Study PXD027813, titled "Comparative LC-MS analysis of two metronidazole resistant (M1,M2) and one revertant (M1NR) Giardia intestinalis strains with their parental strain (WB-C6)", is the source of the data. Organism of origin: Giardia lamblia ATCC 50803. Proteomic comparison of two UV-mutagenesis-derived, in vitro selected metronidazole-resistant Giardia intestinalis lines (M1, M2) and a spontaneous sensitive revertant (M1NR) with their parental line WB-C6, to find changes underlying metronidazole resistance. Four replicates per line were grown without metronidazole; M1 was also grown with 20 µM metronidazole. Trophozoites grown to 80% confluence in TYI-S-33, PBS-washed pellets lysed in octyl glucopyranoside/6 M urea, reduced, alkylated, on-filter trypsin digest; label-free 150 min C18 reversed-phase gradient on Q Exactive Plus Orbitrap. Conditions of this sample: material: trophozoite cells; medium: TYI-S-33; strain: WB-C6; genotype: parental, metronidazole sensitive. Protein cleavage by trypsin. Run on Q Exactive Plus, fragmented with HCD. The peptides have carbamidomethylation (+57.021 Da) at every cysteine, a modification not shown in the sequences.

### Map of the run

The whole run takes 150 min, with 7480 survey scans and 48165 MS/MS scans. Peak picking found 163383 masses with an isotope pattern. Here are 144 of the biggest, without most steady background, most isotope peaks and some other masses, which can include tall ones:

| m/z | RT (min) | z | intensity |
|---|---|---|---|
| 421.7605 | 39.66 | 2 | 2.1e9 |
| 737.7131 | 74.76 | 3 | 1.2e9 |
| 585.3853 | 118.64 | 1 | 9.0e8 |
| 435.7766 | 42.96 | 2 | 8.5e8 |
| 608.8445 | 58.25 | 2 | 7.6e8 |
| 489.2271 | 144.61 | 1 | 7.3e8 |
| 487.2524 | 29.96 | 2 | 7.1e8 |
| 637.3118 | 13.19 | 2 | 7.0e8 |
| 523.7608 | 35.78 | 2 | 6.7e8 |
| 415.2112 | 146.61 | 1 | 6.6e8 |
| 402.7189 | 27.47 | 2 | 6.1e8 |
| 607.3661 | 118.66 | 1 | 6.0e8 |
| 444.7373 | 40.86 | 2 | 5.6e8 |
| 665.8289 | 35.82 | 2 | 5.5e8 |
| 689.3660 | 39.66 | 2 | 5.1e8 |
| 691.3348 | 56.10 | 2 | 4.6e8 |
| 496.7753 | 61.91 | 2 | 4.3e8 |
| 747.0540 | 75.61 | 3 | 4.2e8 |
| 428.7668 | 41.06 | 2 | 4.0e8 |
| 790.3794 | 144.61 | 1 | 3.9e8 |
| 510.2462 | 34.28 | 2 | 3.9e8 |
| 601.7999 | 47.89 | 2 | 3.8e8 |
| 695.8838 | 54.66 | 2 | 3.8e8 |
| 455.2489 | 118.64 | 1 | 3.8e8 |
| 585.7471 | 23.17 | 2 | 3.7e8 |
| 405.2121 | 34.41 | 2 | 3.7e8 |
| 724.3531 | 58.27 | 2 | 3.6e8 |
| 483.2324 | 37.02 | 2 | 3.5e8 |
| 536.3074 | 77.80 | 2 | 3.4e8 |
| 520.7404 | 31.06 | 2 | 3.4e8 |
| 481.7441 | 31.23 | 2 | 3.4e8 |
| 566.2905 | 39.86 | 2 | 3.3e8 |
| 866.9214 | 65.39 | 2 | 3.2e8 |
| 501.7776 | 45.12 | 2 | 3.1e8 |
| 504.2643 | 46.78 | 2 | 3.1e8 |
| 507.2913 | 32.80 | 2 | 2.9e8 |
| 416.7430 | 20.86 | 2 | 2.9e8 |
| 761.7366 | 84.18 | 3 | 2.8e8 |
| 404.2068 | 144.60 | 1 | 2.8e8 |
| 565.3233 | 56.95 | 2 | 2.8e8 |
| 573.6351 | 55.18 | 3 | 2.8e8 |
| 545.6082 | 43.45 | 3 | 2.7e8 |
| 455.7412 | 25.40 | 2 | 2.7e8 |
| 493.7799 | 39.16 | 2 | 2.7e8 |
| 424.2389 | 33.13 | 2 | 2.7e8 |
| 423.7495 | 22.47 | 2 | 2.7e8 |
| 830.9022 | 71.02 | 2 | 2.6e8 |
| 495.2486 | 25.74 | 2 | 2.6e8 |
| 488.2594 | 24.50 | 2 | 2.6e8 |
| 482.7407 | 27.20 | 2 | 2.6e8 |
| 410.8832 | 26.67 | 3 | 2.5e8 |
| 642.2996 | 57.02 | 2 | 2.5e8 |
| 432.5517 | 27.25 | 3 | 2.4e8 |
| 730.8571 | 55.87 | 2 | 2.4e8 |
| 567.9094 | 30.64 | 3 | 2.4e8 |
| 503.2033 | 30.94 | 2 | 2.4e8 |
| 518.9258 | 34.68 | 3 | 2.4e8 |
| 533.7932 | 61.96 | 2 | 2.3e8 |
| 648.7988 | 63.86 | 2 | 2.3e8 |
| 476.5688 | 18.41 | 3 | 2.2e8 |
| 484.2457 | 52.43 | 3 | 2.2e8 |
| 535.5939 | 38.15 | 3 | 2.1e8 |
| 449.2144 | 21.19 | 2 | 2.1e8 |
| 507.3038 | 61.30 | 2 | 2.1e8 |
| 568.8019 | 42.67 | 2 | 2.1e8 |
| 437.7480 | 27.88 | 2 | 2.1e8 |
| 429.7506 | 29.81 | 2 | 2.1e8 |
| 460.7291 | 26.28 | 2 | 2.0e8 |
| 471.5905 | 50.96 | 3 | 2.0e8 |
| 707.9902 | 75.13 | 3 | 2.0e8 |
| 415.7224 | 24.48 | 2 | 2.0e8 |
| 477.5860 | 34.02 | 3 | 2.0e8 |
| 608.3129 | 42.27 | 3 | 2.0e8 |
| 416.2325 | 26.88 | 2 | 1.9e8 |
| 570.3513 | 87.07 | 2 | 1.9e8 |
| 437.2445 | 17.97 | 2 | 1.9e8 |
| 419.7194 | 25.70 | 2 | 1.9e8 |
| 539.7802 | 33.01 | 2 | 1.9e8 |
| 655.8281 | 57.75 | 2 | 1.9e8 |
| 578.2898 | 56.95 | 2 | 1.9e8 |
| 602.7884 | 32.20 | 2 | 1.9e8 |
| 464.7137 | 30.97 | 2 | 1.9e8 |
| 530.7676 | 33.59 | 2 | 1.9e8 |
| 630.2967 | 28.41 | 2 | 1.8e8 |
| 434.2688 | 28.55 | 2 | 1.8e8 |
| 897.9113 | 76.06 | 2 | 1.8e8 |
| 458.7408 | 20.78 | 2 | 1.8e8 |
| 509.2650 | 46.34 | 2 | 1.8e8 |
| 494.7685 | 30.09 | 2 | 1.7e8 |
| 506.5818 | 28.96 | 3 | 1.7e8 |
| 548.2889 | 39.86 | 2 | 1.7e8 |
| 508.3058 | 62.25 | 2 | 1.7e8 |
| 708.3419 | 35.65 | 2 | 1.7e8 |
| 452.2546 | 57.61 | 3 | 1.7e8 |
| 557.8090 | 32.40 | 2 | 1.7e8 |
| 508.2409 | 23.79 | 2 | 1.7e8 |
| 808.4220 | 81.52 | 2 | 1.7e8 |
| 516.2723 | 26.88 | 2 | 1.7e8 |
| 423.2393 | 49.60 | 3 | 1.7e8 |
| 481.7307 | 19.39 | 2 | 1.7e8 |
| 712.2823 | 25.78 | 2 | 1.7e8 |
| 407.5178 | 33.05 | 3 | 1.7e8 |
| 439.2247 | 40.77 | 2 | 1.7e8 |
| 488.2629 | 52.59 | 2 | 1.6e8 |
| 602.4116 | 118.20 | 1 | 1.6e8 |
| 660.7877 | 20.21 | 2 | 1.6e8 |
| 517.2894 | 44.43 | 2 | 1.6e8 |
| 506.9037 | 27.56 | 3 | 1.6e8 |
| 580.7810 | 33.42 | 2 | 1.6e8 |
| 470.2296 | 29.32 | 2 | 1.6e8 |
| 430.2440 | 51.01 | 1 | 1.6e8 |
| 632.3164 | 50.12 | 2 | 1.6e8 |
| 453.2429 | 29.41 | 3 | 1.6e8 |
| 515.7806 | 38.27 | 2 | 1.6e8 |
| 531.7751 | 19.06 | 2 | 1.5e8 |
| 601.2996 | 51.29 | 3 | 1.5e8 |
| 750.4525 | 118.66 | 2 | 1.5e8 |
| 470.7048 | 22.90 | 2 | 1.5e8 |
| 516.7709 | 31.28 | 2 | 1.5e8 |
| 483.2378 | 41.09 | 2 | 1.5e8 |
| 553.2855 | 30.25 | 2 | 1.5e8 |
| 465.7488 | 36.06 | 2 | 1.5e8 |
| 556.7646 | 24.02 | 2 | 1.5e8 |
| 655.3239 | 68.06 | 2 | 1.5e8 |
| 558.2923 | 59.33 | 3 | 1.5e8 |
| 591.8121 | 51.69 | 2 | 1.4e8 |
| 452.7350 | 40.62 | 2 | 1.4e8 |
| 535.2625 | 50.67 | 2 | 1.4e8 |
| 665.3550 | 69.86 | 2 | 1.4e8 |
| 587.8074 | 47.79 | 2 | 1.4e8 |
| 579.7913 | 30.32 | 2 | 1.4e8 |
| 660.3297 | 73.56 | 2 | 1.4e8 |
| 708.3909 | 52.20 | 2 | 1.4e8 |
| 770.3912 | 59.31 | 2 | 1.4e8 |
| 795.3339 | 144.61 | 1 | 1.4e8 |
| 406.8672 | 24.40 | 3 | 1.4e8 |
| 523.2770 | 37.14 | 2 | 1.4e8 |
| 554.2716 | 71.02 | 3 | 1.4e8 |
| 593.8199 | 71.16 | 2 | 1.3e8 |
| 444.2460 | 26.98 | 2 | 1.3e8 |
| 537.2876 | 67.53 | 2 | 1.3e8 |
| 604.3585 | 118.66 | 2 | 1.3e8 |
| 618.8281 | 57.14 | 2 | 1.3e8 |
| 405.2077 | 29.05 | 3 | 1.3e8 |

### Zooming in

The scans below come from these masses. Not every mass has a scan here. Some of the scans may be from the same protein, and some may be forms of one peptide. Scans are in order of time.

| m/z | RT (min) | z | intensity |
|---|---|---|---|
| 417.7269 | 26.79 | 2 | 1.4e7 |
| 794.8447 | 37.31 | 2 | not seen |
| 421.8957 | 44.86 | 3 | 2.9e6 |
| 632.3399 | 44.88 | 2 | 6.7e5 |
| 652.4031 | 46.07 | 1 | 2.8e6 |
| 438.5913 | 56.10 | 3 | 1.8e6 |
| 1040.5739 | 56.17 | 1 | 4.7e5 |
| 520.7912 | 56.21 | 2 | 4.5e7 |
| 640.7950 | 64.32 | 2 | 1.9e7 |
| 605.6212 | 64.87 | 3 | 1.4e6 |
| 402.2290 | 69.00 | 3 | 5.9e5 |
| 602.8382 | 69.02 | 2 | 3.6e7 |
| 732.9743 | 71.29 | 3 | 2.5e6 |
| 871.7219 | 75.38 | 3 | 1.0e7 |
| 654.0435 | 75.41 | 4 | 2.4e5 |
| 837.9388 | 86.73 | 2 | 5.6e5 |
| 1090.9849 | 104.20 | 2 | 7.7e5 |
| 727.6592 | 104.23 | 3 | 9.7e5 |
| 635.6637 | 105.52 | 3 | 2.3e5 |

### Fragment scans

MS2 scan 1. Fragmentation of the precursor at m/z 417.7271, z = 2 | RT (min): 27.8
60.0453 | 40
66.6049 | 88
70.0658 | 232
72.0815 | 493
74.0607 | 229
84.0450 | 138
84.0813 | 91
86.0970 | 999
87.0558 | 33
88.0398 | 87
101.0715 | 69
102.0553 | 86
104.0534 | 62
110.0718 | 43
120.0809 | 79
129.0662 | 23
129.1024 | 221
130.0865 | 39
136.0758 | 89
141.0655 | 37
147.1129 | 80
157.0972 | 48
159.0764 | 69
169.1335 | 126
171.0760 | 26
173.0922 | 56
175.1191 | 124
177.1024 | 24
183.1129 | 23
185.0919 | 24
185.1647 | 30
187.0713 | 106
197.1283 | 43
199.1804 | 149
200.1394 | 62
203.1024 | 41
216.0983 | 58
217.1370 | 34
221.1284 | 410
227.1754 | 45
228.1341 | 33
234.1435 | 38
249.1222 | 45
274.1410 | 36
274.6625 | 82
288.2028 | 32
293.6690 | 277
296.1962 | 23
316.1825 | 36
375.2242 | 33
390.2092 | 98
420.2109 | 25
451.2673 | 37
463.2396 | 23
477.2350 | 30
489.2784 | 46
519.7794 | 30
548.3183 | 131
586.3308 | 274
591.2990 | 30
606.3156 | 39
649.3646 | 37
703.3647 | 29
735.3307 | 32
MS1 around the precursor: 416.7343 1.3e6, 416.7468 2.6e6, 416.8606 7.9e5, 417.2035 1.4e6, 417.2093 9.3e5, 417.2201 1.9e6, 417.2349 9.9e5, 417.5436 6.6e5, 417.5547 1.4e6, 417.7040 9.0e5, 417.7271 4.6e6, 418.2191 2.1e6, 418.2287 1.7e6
Proposed sequence: TFPVSQR, fairly high
From: Xaa-Pro dipeptidase (GL50803_0017327, A8BK79)
Peak labels:
mz,ion
175.1191,y1
390.2092,y3
489.2784,y4
586.3308,y5
293.6690,y5++
249.1222,b2
74.0607,a1
221.1284,a2
60.0453,immonium S
70.0658,immonium P
72.0815,immonium V
84.0450,immonium Q-NH3
101.0715,immonium Q
120.0809,immonium F

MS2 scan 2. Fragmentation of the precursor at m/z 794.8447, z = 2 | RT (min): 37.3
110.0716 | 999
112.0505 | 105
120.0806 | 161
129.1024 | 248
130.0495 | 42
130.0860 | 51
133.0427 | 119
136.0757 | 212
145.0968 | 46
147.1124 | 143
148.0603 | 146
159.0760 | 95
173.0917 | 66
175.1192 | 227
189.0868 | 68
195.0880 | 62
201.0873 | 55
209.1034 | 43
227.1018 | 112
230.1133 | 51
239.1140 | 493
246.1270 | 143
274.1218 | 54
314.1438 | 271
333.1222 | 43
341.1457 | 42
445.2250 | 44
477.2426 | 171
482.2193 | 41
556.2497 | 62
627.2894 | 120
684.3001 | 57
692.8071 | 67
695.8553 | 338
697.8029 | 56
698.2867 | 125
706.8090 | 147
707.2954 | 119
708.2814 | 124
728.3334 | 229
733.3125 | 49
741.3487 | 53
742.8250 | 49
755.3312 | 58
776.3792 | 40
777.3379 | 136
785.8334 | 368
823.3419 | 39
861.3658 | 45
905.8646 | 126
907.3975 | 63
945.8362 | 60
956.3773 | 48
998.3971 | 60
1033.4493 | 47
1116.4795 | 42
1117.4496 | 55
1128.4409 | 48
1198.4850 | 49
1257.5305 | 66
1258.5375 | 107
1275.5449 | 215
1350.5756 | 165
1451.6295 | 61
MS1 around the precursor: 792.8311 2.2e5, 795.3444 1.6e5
Proposed sequence: HTSFDCITAGGQHAS, high
From: Xaa-Pro dipeptidase (GL50803_0017327, A8BK79)
Peak labels:
mz,ion
314.1438,y3
556.2497,y6
627.2894,y7
728.3334,y8
1116.4795,y11
1350.5756,y13
1451.6295,y14
239.1140,b2
861.3658,b7
1033.4493,b9
1275.5449,b12
706.8090,b13++
159.0760,y2-H2O
1257.5305,b12-H2O
1258.5375,b12-NH3
697.8029,b13-H2O++
698.2867,b13-NH3++
733.3125,b14-H2O++
785.8334,parent-H2O++
145.0968,int. TA-CO
173.0917,int. TA
189.0868,int. TS
209.1034,int. HA
230.1133,int. TAG
246.1270,int. CI-CO
274.1218,int. CI
110.0716,immonium H
120.0806,immonium F
133.0427,immonium C(cam)

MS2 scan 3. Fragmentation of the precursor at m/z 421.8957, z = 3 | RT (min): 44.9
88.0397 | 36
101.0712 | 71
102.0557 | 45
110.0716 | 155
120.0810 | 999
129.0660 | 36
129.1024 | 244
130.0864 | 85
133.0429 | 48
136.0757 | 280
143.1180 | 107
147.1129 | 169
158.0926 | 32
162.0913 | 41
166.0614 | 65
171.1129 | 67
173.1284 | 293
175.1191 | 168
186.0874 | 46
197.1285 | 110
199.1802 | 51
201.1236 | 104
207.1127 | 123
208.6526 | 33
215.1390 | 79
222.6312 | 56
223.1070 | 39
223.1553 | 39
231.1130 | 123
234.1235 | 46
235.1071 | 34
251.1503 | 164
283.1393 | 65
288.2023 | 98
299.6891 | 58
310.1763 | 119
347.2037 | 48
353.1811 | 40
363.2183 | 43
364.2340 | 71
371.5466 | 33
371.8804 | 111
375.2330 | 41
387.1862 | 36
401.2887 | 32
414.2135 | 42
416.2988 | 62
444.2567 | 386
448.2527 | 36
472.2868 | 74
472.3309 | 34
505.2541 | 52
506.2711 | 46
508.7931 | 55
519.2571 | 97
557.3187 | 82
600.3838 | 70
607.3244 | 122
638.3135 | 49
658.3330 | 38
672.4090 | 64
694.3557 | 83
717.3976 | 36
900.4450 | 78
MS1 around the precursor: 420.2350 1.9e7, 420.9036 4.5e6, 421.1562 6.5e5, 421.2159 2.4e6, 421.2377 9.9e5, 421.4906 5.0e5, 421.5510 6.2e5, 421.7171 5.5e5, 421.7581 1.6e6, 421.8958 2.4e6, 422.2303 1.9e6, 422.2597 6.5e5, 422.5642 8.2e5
Proposed sequence: ILHYVDNVYK, fairly high
From: Xaa-Pro dipeptidase (GL50803_0017327, A8BK79)
Peak labels:
mz,ion
147.1129,y1
310.1763,y2
638.3135,y5
900.4450,y7
519.2571,y8++
364.2340,b3
129.1024,y1-H2O
130.0864,y1-NH3
199.1802,a2
88.0397,immonium D
110.0716,immonium H
136.0757,immonium Y

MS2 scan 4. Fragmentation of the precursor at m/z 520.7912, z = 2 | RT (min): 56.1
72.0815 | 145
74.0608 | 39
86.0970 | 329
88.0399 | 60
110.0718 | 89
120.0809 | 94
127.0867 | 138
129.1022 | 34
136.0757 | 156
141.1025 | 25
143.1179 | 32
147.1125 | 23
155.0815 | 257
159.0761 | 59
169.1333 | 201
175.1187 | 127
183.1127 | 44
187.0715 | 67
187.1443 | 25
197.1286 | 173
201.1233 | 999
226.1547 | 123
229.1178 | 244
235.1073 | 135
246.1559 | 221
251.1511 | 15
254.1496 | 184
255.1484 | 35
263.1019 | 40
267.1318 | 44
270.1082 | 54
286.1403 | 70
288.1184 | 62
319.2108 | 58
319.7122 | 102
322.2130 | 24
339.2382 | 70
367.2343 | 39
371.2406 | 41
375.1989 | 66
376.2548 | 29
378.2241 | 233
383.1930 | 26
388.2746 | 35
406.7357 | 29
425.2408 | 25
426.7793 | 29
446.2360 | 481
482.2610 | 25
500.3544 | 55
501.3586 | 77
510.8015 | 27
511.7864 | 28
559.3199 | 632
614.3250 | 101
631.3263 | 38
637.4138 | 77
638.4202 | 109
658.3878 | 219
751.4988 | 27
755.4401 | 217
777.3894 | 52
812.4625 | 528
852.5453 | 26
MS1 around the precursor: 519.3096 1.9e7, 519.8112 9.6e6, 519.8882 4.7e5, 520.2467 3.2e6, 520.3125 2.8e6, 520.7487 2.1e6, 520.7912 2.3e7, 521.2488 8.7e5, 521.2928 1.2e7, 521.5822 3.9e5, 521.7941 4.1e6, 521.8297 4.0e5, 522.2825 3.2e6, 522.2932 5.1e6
Proposed sequence: DLGPVIAEAR, high
From: Xaa-Pro dipeptidase (GL50803_0017327, A8BK79)
Peak labels:
mz,ion
175.1187,y1
246.1559,y2
375.1989,y3
446.2360,y4
559.3199,y5
658.3878,y6
755.4401,y7
378.2241,y7++
812.4625,y8
406.7357,y8++
229.1178,b2
286.1403,b3
383.1930,b4
482.2610,b5
88.0399,a1
201.1233,a2
511.7864,parent-H2O++
127.0867,int. GP-CO
155.0815,int. GP
169.1333,int. PV-CO
197.1286,int. PV
254.1496,int. GPV
367.2343,int. LGPV
72.0815,immonium V
86.0970,immonium L/I

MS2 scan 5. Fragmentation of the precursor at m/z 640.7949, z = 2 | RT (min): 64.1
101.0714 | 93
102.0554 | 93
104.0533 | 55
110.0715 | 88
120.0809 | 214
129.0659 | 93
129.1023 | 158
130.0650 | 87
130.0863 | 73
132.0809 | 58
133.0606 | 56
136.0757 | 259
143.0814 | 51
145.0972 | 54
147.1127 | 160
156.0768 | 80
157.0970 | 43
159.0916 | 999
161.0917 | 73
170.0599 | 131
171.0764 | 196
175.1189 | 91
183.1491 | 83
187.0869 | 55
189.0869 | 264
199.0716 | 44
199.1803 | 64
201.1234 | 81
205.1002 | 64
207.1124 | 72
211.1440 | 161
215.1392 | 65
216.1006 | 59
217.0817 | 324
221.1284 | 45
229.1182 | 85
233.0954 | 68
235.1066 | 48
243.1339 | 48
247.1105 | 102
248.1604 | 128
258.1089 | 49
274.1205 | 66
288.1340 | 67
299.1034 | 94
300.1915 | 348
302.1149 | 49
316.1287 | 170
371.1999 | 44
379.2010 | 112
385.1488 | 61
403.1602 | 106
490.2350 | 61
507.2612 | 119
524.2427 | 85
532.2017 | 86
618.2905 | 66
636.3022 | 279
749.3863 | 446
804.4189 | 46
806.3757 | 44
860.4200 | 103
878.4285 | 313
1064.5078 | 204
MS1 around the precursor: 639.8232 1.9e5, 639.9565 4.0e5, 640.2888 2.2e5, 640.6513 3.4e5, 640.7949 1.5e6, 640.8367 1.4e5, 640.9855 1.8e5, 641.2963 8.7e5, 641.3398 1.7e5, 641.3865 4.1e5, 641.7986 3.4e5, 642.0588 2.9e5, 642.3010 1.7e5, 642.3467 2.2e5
Proposed sequence: TDWEIEQMTK, high
From: Xaa-Pro dipeptidase (GL50803_0017327, A8BK79)
Peak labels:
mz,ion
147.1127,y1
248.1604,y2
379.2010,y3
507.2612,y4
636.3022,y5
749.3863,y6
878.4285,y7
1064.5078,y8
217.0817,b2
403.1602,b3
532.2017,b4
129.1023,y1-H2O
130.0863,y1-NH3
490.2350,y4-NH3
618.2905,y5-H2O
860.4200,y7-H2O
524.2427,y8-NH3++
199.0716,b2-H2O
385.1488,b3-H2O
189.0869,a2
205.1002,int. MT-CO
215.1392,int. EI-CO
233.0954,int. MT
243.1339,int. EI
258.1089,int. EQ
274.1205,int. DW-CO
288.1340,int. WE-CO
302.1149,int. DW
316.1287,int. WE
101.0714,immonium Q
102.0554,immonium E
104.0533,immonium M
159.0916,immonium W

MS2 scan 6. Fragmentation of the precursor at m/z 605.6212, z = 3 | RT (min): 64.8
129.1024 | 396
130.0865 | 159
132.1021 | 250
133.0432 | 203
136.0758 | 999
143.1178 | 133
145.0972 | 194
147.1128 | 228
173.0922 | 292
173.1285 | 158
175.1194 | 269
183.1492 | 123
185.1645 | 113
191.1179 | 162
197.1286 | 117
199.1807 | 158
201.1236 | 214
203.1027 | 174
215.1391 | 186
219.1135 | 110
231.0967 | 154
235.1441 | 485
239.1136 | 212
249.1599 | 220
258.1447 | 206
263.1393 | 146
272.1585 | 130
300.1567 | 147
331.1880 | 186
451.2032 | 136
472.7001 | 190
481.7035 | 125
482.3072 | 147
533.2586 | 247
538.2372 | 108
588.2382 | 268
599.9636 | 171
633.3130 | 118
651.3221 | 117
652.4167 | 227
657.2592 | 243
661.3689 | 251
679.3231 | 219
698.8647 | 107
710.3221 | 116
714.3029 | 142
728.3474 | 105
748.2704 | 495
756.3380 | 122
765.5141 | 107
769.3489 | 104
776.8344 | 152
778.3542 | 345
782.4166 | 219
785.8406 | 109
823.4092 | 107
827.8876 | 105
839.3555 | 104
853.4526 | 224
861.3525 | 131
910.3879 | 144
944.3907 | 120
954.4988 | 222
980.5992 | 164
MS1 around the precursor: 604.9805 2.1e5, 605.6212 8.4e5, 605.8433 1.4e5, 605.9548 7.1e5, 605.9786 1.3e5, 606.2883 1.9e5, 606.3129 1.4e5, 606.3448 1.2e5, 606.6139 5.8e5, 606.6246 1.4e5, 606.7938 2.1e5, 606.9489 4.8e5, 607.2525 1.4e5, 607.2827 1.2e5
Against scan 2, the neutral mass is about 226.17 Da heavier. Shared peaks include scan 2's b2 and b7. Moved by the same mass: scan 2's y6 to 782.4166 (y8 here), y7 to 853.4526 (y9 here), y8 to 954.4988 (y10 here).
Proposed sequence: HTSFDCITAGGQHASIL, high
From: Xaa-Pro dipeptidase (GL50803_0017327, A8BK79)
Peak labels:
mz,ion
132.1021,y1
782.4166,y8
853.4526,y9
954.4988,y10
239.1136,b2
588.2382,b5
748.2704,b6
861.3525,b7
481.7035,b8++
785.8406,b15++
944.3907,b8-H2O
472.7001,b8-H2O++
776.8344,b15-H2O++
272.1585,int. ASI
133.0432,immonium C(cam)

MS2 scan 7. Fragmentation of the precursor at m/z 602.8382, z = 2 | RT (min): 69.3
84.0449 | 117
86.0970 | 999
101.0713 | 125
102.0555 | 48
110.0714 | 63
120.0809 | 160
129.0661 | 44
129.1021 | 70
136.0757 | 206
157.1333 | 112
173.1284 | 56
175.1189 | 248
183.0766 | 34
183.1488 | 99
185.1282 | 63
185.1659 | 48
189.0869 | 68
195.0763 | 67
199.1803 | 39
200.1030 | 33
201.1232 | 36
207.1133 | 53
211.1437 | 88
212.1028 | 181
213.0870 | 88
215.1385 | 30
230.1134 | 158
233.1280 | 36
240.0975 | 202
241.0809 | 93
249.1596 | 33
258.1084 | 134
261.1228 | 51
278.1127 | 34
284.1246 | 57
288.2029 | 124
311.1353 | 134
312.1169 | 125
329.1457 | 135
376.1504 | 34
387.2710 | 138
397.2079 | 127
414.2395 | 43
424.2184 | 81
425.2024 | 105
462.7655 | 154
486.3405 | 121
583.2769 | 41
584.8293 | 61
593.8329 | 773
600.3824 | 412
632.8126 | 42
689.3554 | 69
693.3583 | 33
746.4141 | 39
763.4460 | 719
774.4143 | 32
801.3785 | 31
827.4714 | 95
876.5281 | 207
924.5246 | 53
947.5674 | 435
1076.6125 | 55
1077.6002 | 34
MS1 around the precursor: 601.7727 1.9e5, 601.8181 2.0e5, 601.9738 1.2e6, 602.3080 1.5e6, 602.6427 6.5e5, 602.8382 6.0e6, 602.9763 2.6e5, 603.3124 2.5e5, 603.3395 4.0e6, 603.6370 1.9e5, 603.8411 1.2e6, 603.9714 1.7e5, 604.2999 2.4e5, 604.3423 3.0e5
Proposed sequence: QEALYNVVLR, high
From: Xaa-Pro dipeptidase (GL50803_0017327, A8BK79)
Peak labels:
mz,ion
175.1189,y1
288.2029,y2
387.2710,y3
486.3405,y4
600.3824,y5
763.4460,y6
876.5281,y7
947.5674,y8
1076.6125,y9
258.1084,b2
329.1457,b3
746.4141,y6-NH3
240.0975,b2-H2O
241.0809,b2-NH3
311.1353,b3-H2O
312.1169,b3-NH3
424.2184,b4-H2O
425.2024,b4-NH3
801.3785,b7-NH3
101.0713,a1
230.1134,a2
593.8329,parent-H2O++
157.1333,int. AL-CO
185.1282,int. AL
278.1127,int. YN
84.0449,immonium E-H2O
86.0970,immonium L/I
102.0555,immonium E
136.0757,immonium Y

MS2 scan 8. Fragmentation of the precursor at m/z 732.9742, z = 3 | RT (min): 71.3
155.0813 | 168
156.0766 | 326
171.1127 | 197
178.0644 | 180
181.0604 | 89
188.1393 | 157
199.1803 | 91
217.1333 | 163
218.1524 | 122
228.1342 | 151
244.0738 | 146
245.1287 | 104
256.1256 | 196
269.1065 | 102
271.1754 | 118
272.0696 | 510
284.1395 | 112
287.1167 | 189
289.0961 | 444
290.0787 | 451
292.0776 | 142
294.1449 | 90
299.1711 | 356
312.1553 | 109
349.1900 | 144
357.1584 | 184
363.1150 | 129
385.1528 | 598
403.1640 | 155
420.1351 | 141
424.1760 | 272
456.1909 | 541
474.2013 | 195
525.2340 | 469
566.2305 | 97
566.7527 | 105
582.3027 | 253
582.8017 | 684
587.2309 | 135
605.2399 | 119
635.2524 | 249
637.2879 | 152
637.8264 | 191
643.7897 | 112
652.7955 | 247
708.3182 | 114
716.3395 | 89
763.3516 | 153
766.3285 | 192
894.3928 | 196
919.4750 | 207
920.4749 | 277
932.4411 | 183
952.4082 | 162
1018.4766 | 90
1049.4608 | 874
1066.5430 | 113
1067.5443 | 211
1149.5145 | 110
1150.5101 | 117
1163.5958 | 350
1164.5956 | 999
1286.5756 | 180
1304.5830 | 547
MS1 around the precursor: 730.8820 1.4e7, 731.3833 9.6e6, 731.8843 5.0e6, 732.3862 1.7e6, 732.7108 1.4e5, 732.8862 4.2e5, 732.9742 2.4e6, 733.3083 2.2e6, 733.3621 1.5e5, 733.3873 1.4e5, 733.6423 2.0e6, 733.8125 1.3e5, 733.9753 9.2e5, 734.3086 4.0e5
Proposed sequence: ECIAMCQPGTPWENVHMH, high
From: Xaa-Pro dipeptidase (GL50803_0017327, A8BK79)
Peak labels:
mz,ion
156.0766,y1
287.1167,y2
424.1760,y3
637.2879,y5
766.3285,y6
952.4082,y7
1049.4608,y8
525.2340,y8++
1150.5101,y9
1304.5830,y11
652.7955,y11++
290.0787,b2
403.1640,b3
474.2013,b4
605.2399,b5
269.1065,y2-H2O
566.7527,y9-H2O++
1286.5756,y11-H2O
643.7897,y11-H2O++
272.0696,b2-H2O
385.1528,b3-H2O
456.1909,b4-H2O
587.2309,b5-H2O
155.0813,int. PG
284.1395,int. PW
289.0961,int. CQ
292.0776,int. MC
363.1150,int. AMC
420.1351,int. MCQ
763.3516,int. PWENVH

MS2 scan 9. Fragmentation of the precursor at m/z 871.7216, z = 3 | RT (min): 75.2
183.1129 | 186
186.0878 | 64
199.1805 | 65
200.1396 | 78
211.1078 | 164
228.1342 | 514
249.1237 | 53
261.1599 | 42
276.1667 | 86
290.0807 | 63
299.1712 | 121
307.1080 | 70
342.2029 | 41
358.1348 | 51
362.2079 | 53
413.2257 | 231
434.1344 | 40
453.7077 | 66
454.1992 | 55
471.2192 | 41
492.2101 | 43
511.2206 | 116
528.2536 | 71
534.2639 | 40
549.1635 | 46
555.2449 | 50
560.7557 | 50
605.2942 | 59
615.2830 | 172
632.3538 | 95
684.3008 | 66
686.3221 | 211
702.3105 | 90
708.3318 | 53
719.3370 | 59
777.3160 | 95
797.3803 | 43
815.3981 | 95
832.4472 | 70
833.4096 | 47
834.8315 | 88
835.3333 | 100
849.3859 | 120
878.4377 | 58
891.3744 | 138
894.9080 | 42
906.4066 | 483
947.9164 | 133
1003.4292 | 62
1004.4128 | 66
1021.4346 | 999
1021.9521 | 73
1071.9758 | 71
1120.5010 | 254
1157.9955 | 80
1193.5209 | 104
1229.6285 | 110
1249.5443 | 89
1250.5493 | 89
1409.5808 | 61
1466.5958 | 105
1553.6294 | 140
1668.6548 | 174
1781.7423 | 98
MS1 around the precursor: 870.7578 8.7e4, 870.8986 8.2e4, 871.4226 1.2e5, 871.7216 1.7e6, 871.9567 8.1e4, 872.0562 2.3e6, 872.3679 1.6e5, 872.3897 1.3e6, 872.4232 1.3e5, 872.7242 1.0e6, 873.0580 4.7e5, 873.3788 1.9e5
Proposed sequence: LNAGDTFLLDSGCEVN(+0.98)GYASDHTR, high
From: Xaa-Pro dipeptidase (GL50803_0017327, A8BK79)
Peak labels:
mz,ion
276.1667,y2
413.2257,y3
528.2536,y4
615.2830,y5
686.3221,y6
849.3859,y7
906.4066,y8
453.7077,y8++
1021.4346,y9
511.2206,y9++
1120.5010,y10
560.7557,y10++
1249.5443,y11
1409.5808,y12
1466.5958,y13
1553.6294,y14
777.3160,y14++
1668.6548,y15
834.8315,y15++
1781.7423,y16
891.3744,y16++
947.9164,y17++
1071.9758,y19++
1157.9955,y21++
1193.5209,y22++
1250.5493,y23++
228.1342,b2
299.1712,b3
471.2192,b5
719.3370,b7
1003.4292,y9-H2O
1004.4128,y9-NH3
211.1078,b2-NH3
555.2449,b6-NH3
702.3105,b7-NH3
815.3981,b8-NH3
200.1396,a2
186.0878,int. NA
249.1237,int. TF
261.1599,int. FL
290.0807,int. CE
342.2029,int. LLD
358.1348,int. NAGD
362.2079,int. TFL
434.1344,int. SGCE
835.3333,y15++ isotope

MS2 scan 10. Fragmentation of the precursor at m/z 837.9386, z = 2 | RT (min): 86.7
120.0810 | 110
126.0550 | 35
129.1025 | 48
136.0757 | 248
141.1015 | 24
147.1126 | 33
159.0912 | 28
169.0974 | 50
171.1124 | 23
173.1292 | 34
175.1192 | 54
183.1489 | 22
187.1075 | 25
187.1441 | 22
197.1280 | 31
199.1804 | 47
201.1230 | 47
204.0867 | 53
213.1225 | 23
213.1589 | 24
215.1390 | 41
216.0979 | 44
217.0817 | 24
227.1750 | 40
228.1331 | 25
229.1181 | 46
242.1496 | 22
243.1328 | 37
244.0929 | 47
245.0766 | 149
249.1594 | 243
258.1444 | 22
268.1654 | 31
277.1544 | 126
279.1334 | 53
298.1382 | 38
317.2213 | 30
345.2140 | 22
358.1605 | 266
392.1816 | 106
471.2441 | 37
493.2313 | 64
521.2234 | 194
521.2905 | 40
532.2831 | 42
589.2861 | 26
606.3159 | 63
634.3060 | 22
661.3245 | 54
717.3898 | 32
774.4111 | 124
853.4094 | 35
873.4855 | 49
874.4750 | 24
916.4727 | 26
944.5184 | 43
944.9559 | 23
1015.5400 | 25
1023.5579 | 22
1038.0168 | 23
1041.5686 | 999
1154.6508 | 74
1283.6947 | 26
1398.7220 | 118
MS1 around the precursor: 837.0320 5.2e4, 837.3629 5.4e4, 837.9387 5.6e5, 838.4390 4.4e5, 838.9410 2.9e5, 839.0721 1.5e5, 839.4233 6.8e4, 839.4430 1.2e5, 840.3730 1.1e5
Proposed sequence: YIDELPAVLEQTAGR, high
From: Xaa-Pro dipeptidase (GL50803_0017327, A8BK79)
Peak labels:
mz,ion
175.1192,y1
532.2831,y5
661.3245,y6
774.4111,y7
873.4855,y8
944.5184,y9
1041.5686,y10
521.2905,y10++
1154.6508,y11
1283.6947,y12
1398.7220,y13
277.1544,b2
392.1816,b3
521.2234,b4
634.3060,b5
1023.5579,y10-H2O
249.1594,a2
493.2313,a4
606.3159,a5
141.1015,int. PA-CO
169.0974,int. PA
171.1124,int. AV
201.1230,int. ID-CO
213.1589,int. VL
215.1390,int. EL-CO
217.0817,int. DE-CO
229.1181,int. ID
243.1328,int. EL
245.0766,int. DE
268.1654,int. PAV
358.1605,int. IDE
471.2441,int. IDEL
136.0757,immonium Y

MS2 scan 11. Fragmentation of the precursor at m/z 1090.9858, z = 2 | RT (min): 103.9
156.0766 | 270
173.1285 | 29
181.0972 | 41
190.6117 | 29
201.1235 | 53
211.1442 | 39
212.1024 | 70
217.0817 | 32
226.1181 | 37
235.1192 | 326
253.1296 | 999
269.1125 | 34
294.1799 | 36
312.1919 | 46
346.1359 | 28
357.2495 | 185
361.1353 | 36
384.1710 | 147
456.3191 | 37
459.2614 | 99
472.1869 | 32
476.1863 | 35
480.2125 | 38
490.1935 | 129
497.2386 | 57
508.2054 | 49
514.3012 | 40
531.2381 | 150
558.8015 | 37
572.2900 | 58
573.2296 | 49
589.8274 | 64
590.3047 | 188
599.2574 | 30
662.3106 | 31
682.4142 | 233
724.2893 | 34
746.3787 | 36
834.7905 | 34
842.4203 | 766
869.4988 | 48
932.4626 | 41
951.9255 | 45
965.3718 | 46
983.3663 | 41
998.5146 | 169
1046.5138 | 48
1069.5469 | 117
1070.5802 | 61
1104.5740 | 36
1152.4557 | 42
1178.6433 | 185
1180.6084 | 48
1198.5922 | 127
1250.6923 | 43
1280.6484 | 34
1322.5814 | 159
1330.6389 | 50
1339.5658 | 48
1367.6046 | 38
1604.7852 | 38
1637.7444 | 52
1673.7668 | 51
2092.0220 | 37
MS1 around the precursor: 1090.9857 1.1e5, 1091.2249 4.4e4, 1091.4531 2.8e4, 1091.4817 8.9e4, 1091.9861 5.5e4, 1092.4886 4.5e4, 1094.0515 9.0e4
Proposed sequence: SEGSFTDQMEAGVPTIFMPH, high
From: Xaa-Pro dipeptidase (GL50803_0017327, A8BK79)
Peak labels:
mz,ion
156.0766,y1
253.1296,y2
384.1710,y3
531.2381,y4
842.4203,y7
998.5146,y9
1069.5469,y10
1198.5922,y11
1673.7668,y15
217.0817,b2
361.1353,b4
508.2054,b5
983.3663,b9
235.1192,y2-H2O
490.1935,b5-H2O
965.3718,b9-H2O
480.2125,a5
294.1799,int. PTI-H2O
312.1919,int. PTI
459.2614,int. PTIF
590.3047,int. PTIFM

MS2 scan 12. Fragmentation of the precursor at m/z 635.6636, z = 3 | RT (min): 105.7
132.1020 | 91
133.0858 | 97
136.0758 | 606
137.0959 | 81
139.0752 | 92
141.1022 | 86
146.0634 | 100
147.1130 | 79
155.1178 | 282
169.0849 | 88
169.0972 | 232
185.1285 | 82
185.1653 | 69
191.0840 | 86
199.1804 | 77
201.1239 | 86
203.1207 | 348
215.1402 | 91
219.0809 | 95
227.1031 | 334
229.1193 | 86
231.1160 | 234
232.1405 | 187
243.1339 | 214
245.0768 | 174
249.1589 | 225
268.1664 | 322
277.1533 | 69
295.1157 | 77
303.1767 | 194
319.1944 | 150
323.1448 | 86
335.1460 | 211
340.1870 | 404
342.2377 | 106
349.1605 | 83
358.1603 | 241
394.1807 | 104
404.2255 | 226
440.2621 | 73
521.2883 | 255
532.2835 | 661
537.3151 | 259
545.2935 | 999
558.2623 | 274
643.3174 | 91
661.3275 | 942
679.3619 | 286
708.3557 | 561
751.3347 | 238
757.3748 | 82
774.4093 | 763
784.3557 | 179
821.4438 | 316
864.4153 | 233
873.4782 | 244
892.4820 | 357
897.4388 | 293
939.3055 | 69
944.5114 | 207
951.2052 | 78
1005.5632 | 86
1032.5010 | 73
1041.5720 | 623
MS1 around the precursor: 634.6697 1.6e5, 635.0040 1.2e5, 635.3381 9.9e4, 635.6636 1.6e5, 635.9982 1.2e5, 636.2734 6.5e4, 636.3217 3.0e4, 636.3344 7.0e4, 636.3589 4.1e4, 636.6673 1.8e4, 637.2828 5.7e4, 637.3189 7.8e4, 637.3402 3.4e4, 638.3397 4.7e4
Relative to scan 10, this peptide measures about 230.11 Da heavier. Shared peaks include that scan's y5, y6, y7, y8, y9, y10 and y10++. Moved by the same mass: that scan's b4 to 751.3347 (b6 here), b5 to 864.4153 (b7 here).
Proposed sequence: VMYIDELPAVLEQTAGR, high
From: Xaa-Pro dipeptidase (GL50803_0017327, A8BK79)
Peak labels:
mz,ion
232.1405,y2
303.1767,y3
404.2255,y4
532.2835,y5
661.3275,y6
774.4093,y7
873.4782,y8
944.5114,y9
1041.5720,y10
521.2883,y10++
231.1160,b2
394.1807,b3
751.3347,b6
864.4153,b7
1032.5010,b9
643.3174,y6-H2O
757.3748,y7-NH3
203.1207,a2
141.1022,int. PA-CO
169.0972,int. PA
201.1239,int. ID-CO
215.1402,int. EL-CO
229.1193,int. ID
243.1339,int. EL
245.0768,int. DE
249.1589,int. YI-CO
268.1664,int. PAV
277.1533,int. YI
340.1870,int. ELP
358.1603,int. IDE
136.0758,immonium Y

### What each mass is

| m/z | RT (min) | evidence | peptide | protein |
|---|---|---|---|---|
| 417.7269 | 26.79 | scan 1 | TFPVSQR | Xaa-Pro dipeptidase (A8BK79) |
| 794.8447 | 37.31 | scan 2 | HTSFDCITAGGQHAS | Xaa-Pro dipeptidase (A8BK79) |
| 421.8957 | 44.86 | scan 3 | ILHYVDNVYK | Xaa-Pro dipeptidase (A8BK79) |
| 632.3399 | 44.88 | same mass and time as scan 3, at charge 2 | ILHYVDNVYK | Xaa-Pro dipeptidase (A8BK79) |
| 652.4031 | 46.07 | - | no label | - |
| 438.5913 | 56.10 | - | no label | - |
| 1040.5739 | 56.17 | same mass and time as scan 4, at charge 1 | DLGPVIAEAR | Xaa-Pro dipeptidase (A8BK79) |
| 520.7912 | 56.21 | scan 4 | DLGPVIAEAR | Xaa-Pro dipeptidase (A8BK79) |
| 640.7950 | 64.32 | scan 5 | TDWEIEQMTK | Xaa-Pro dipeptidase (A8BK79) |
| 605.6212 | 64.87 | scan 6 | HTSFDCITAGGQHASIL | Xaa-Pro dipeptidase (A8BK79) |
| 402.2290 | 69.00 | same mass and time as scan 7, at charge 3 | QEALYNVVLR | Xaa-Pro dipeptidase (A8BK79) |
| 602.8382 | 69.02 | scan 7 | QEALYNVVLR | Xaa-Pro dipeptidase (A8BK79) |
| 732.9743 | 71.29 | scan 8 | ECIAMCQPGTPWENVHMH | Xaa-Pro dipeptidase (A8BK79) |
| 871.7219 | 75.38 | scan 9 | LNAGDTFLLDSGCEVN(+0.98)GYASDHTR | Xaa-Pro dipeptidase (A8BK79) |
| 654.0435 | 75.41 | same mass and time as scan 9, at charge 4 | LNAGDTFLLDSGCEVN(+0.98)GYASDHTR | Xaa-Pro dipeptidase (A8BK79) |
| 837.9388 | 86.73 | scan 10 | YIDELPAVLEQTAGR | Xaa-Pro dipeptidase (A8BK79) |
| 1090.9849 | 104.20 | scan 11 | SEGSFTDQMEAGVPTIFMPH | Xaa-Pro dipeptidase (A8BK79) |
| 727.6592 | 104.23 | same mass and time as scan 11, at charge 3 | SEGSFTDQMEAGVPTIFMPH | Xaa-Pro dipeptidase (A8BK79) |
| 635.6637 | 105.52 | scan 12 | VMYIDELPAVLEQTAGR | Xaa-Pro dipeptidase (A8BK79) |

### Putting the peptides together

- Scans 1, 2, 3, 4, 5, 6, 7, 8, 9, 10, 11 and 12: 12 peptides of Xaa-Pro dipeptidase (GL50803_0017327, A8BK79). These scans cover residues 99-115, 137-146, 150-159, 199-254, 259-268, 272-289 and 306-325 of its 444 residues.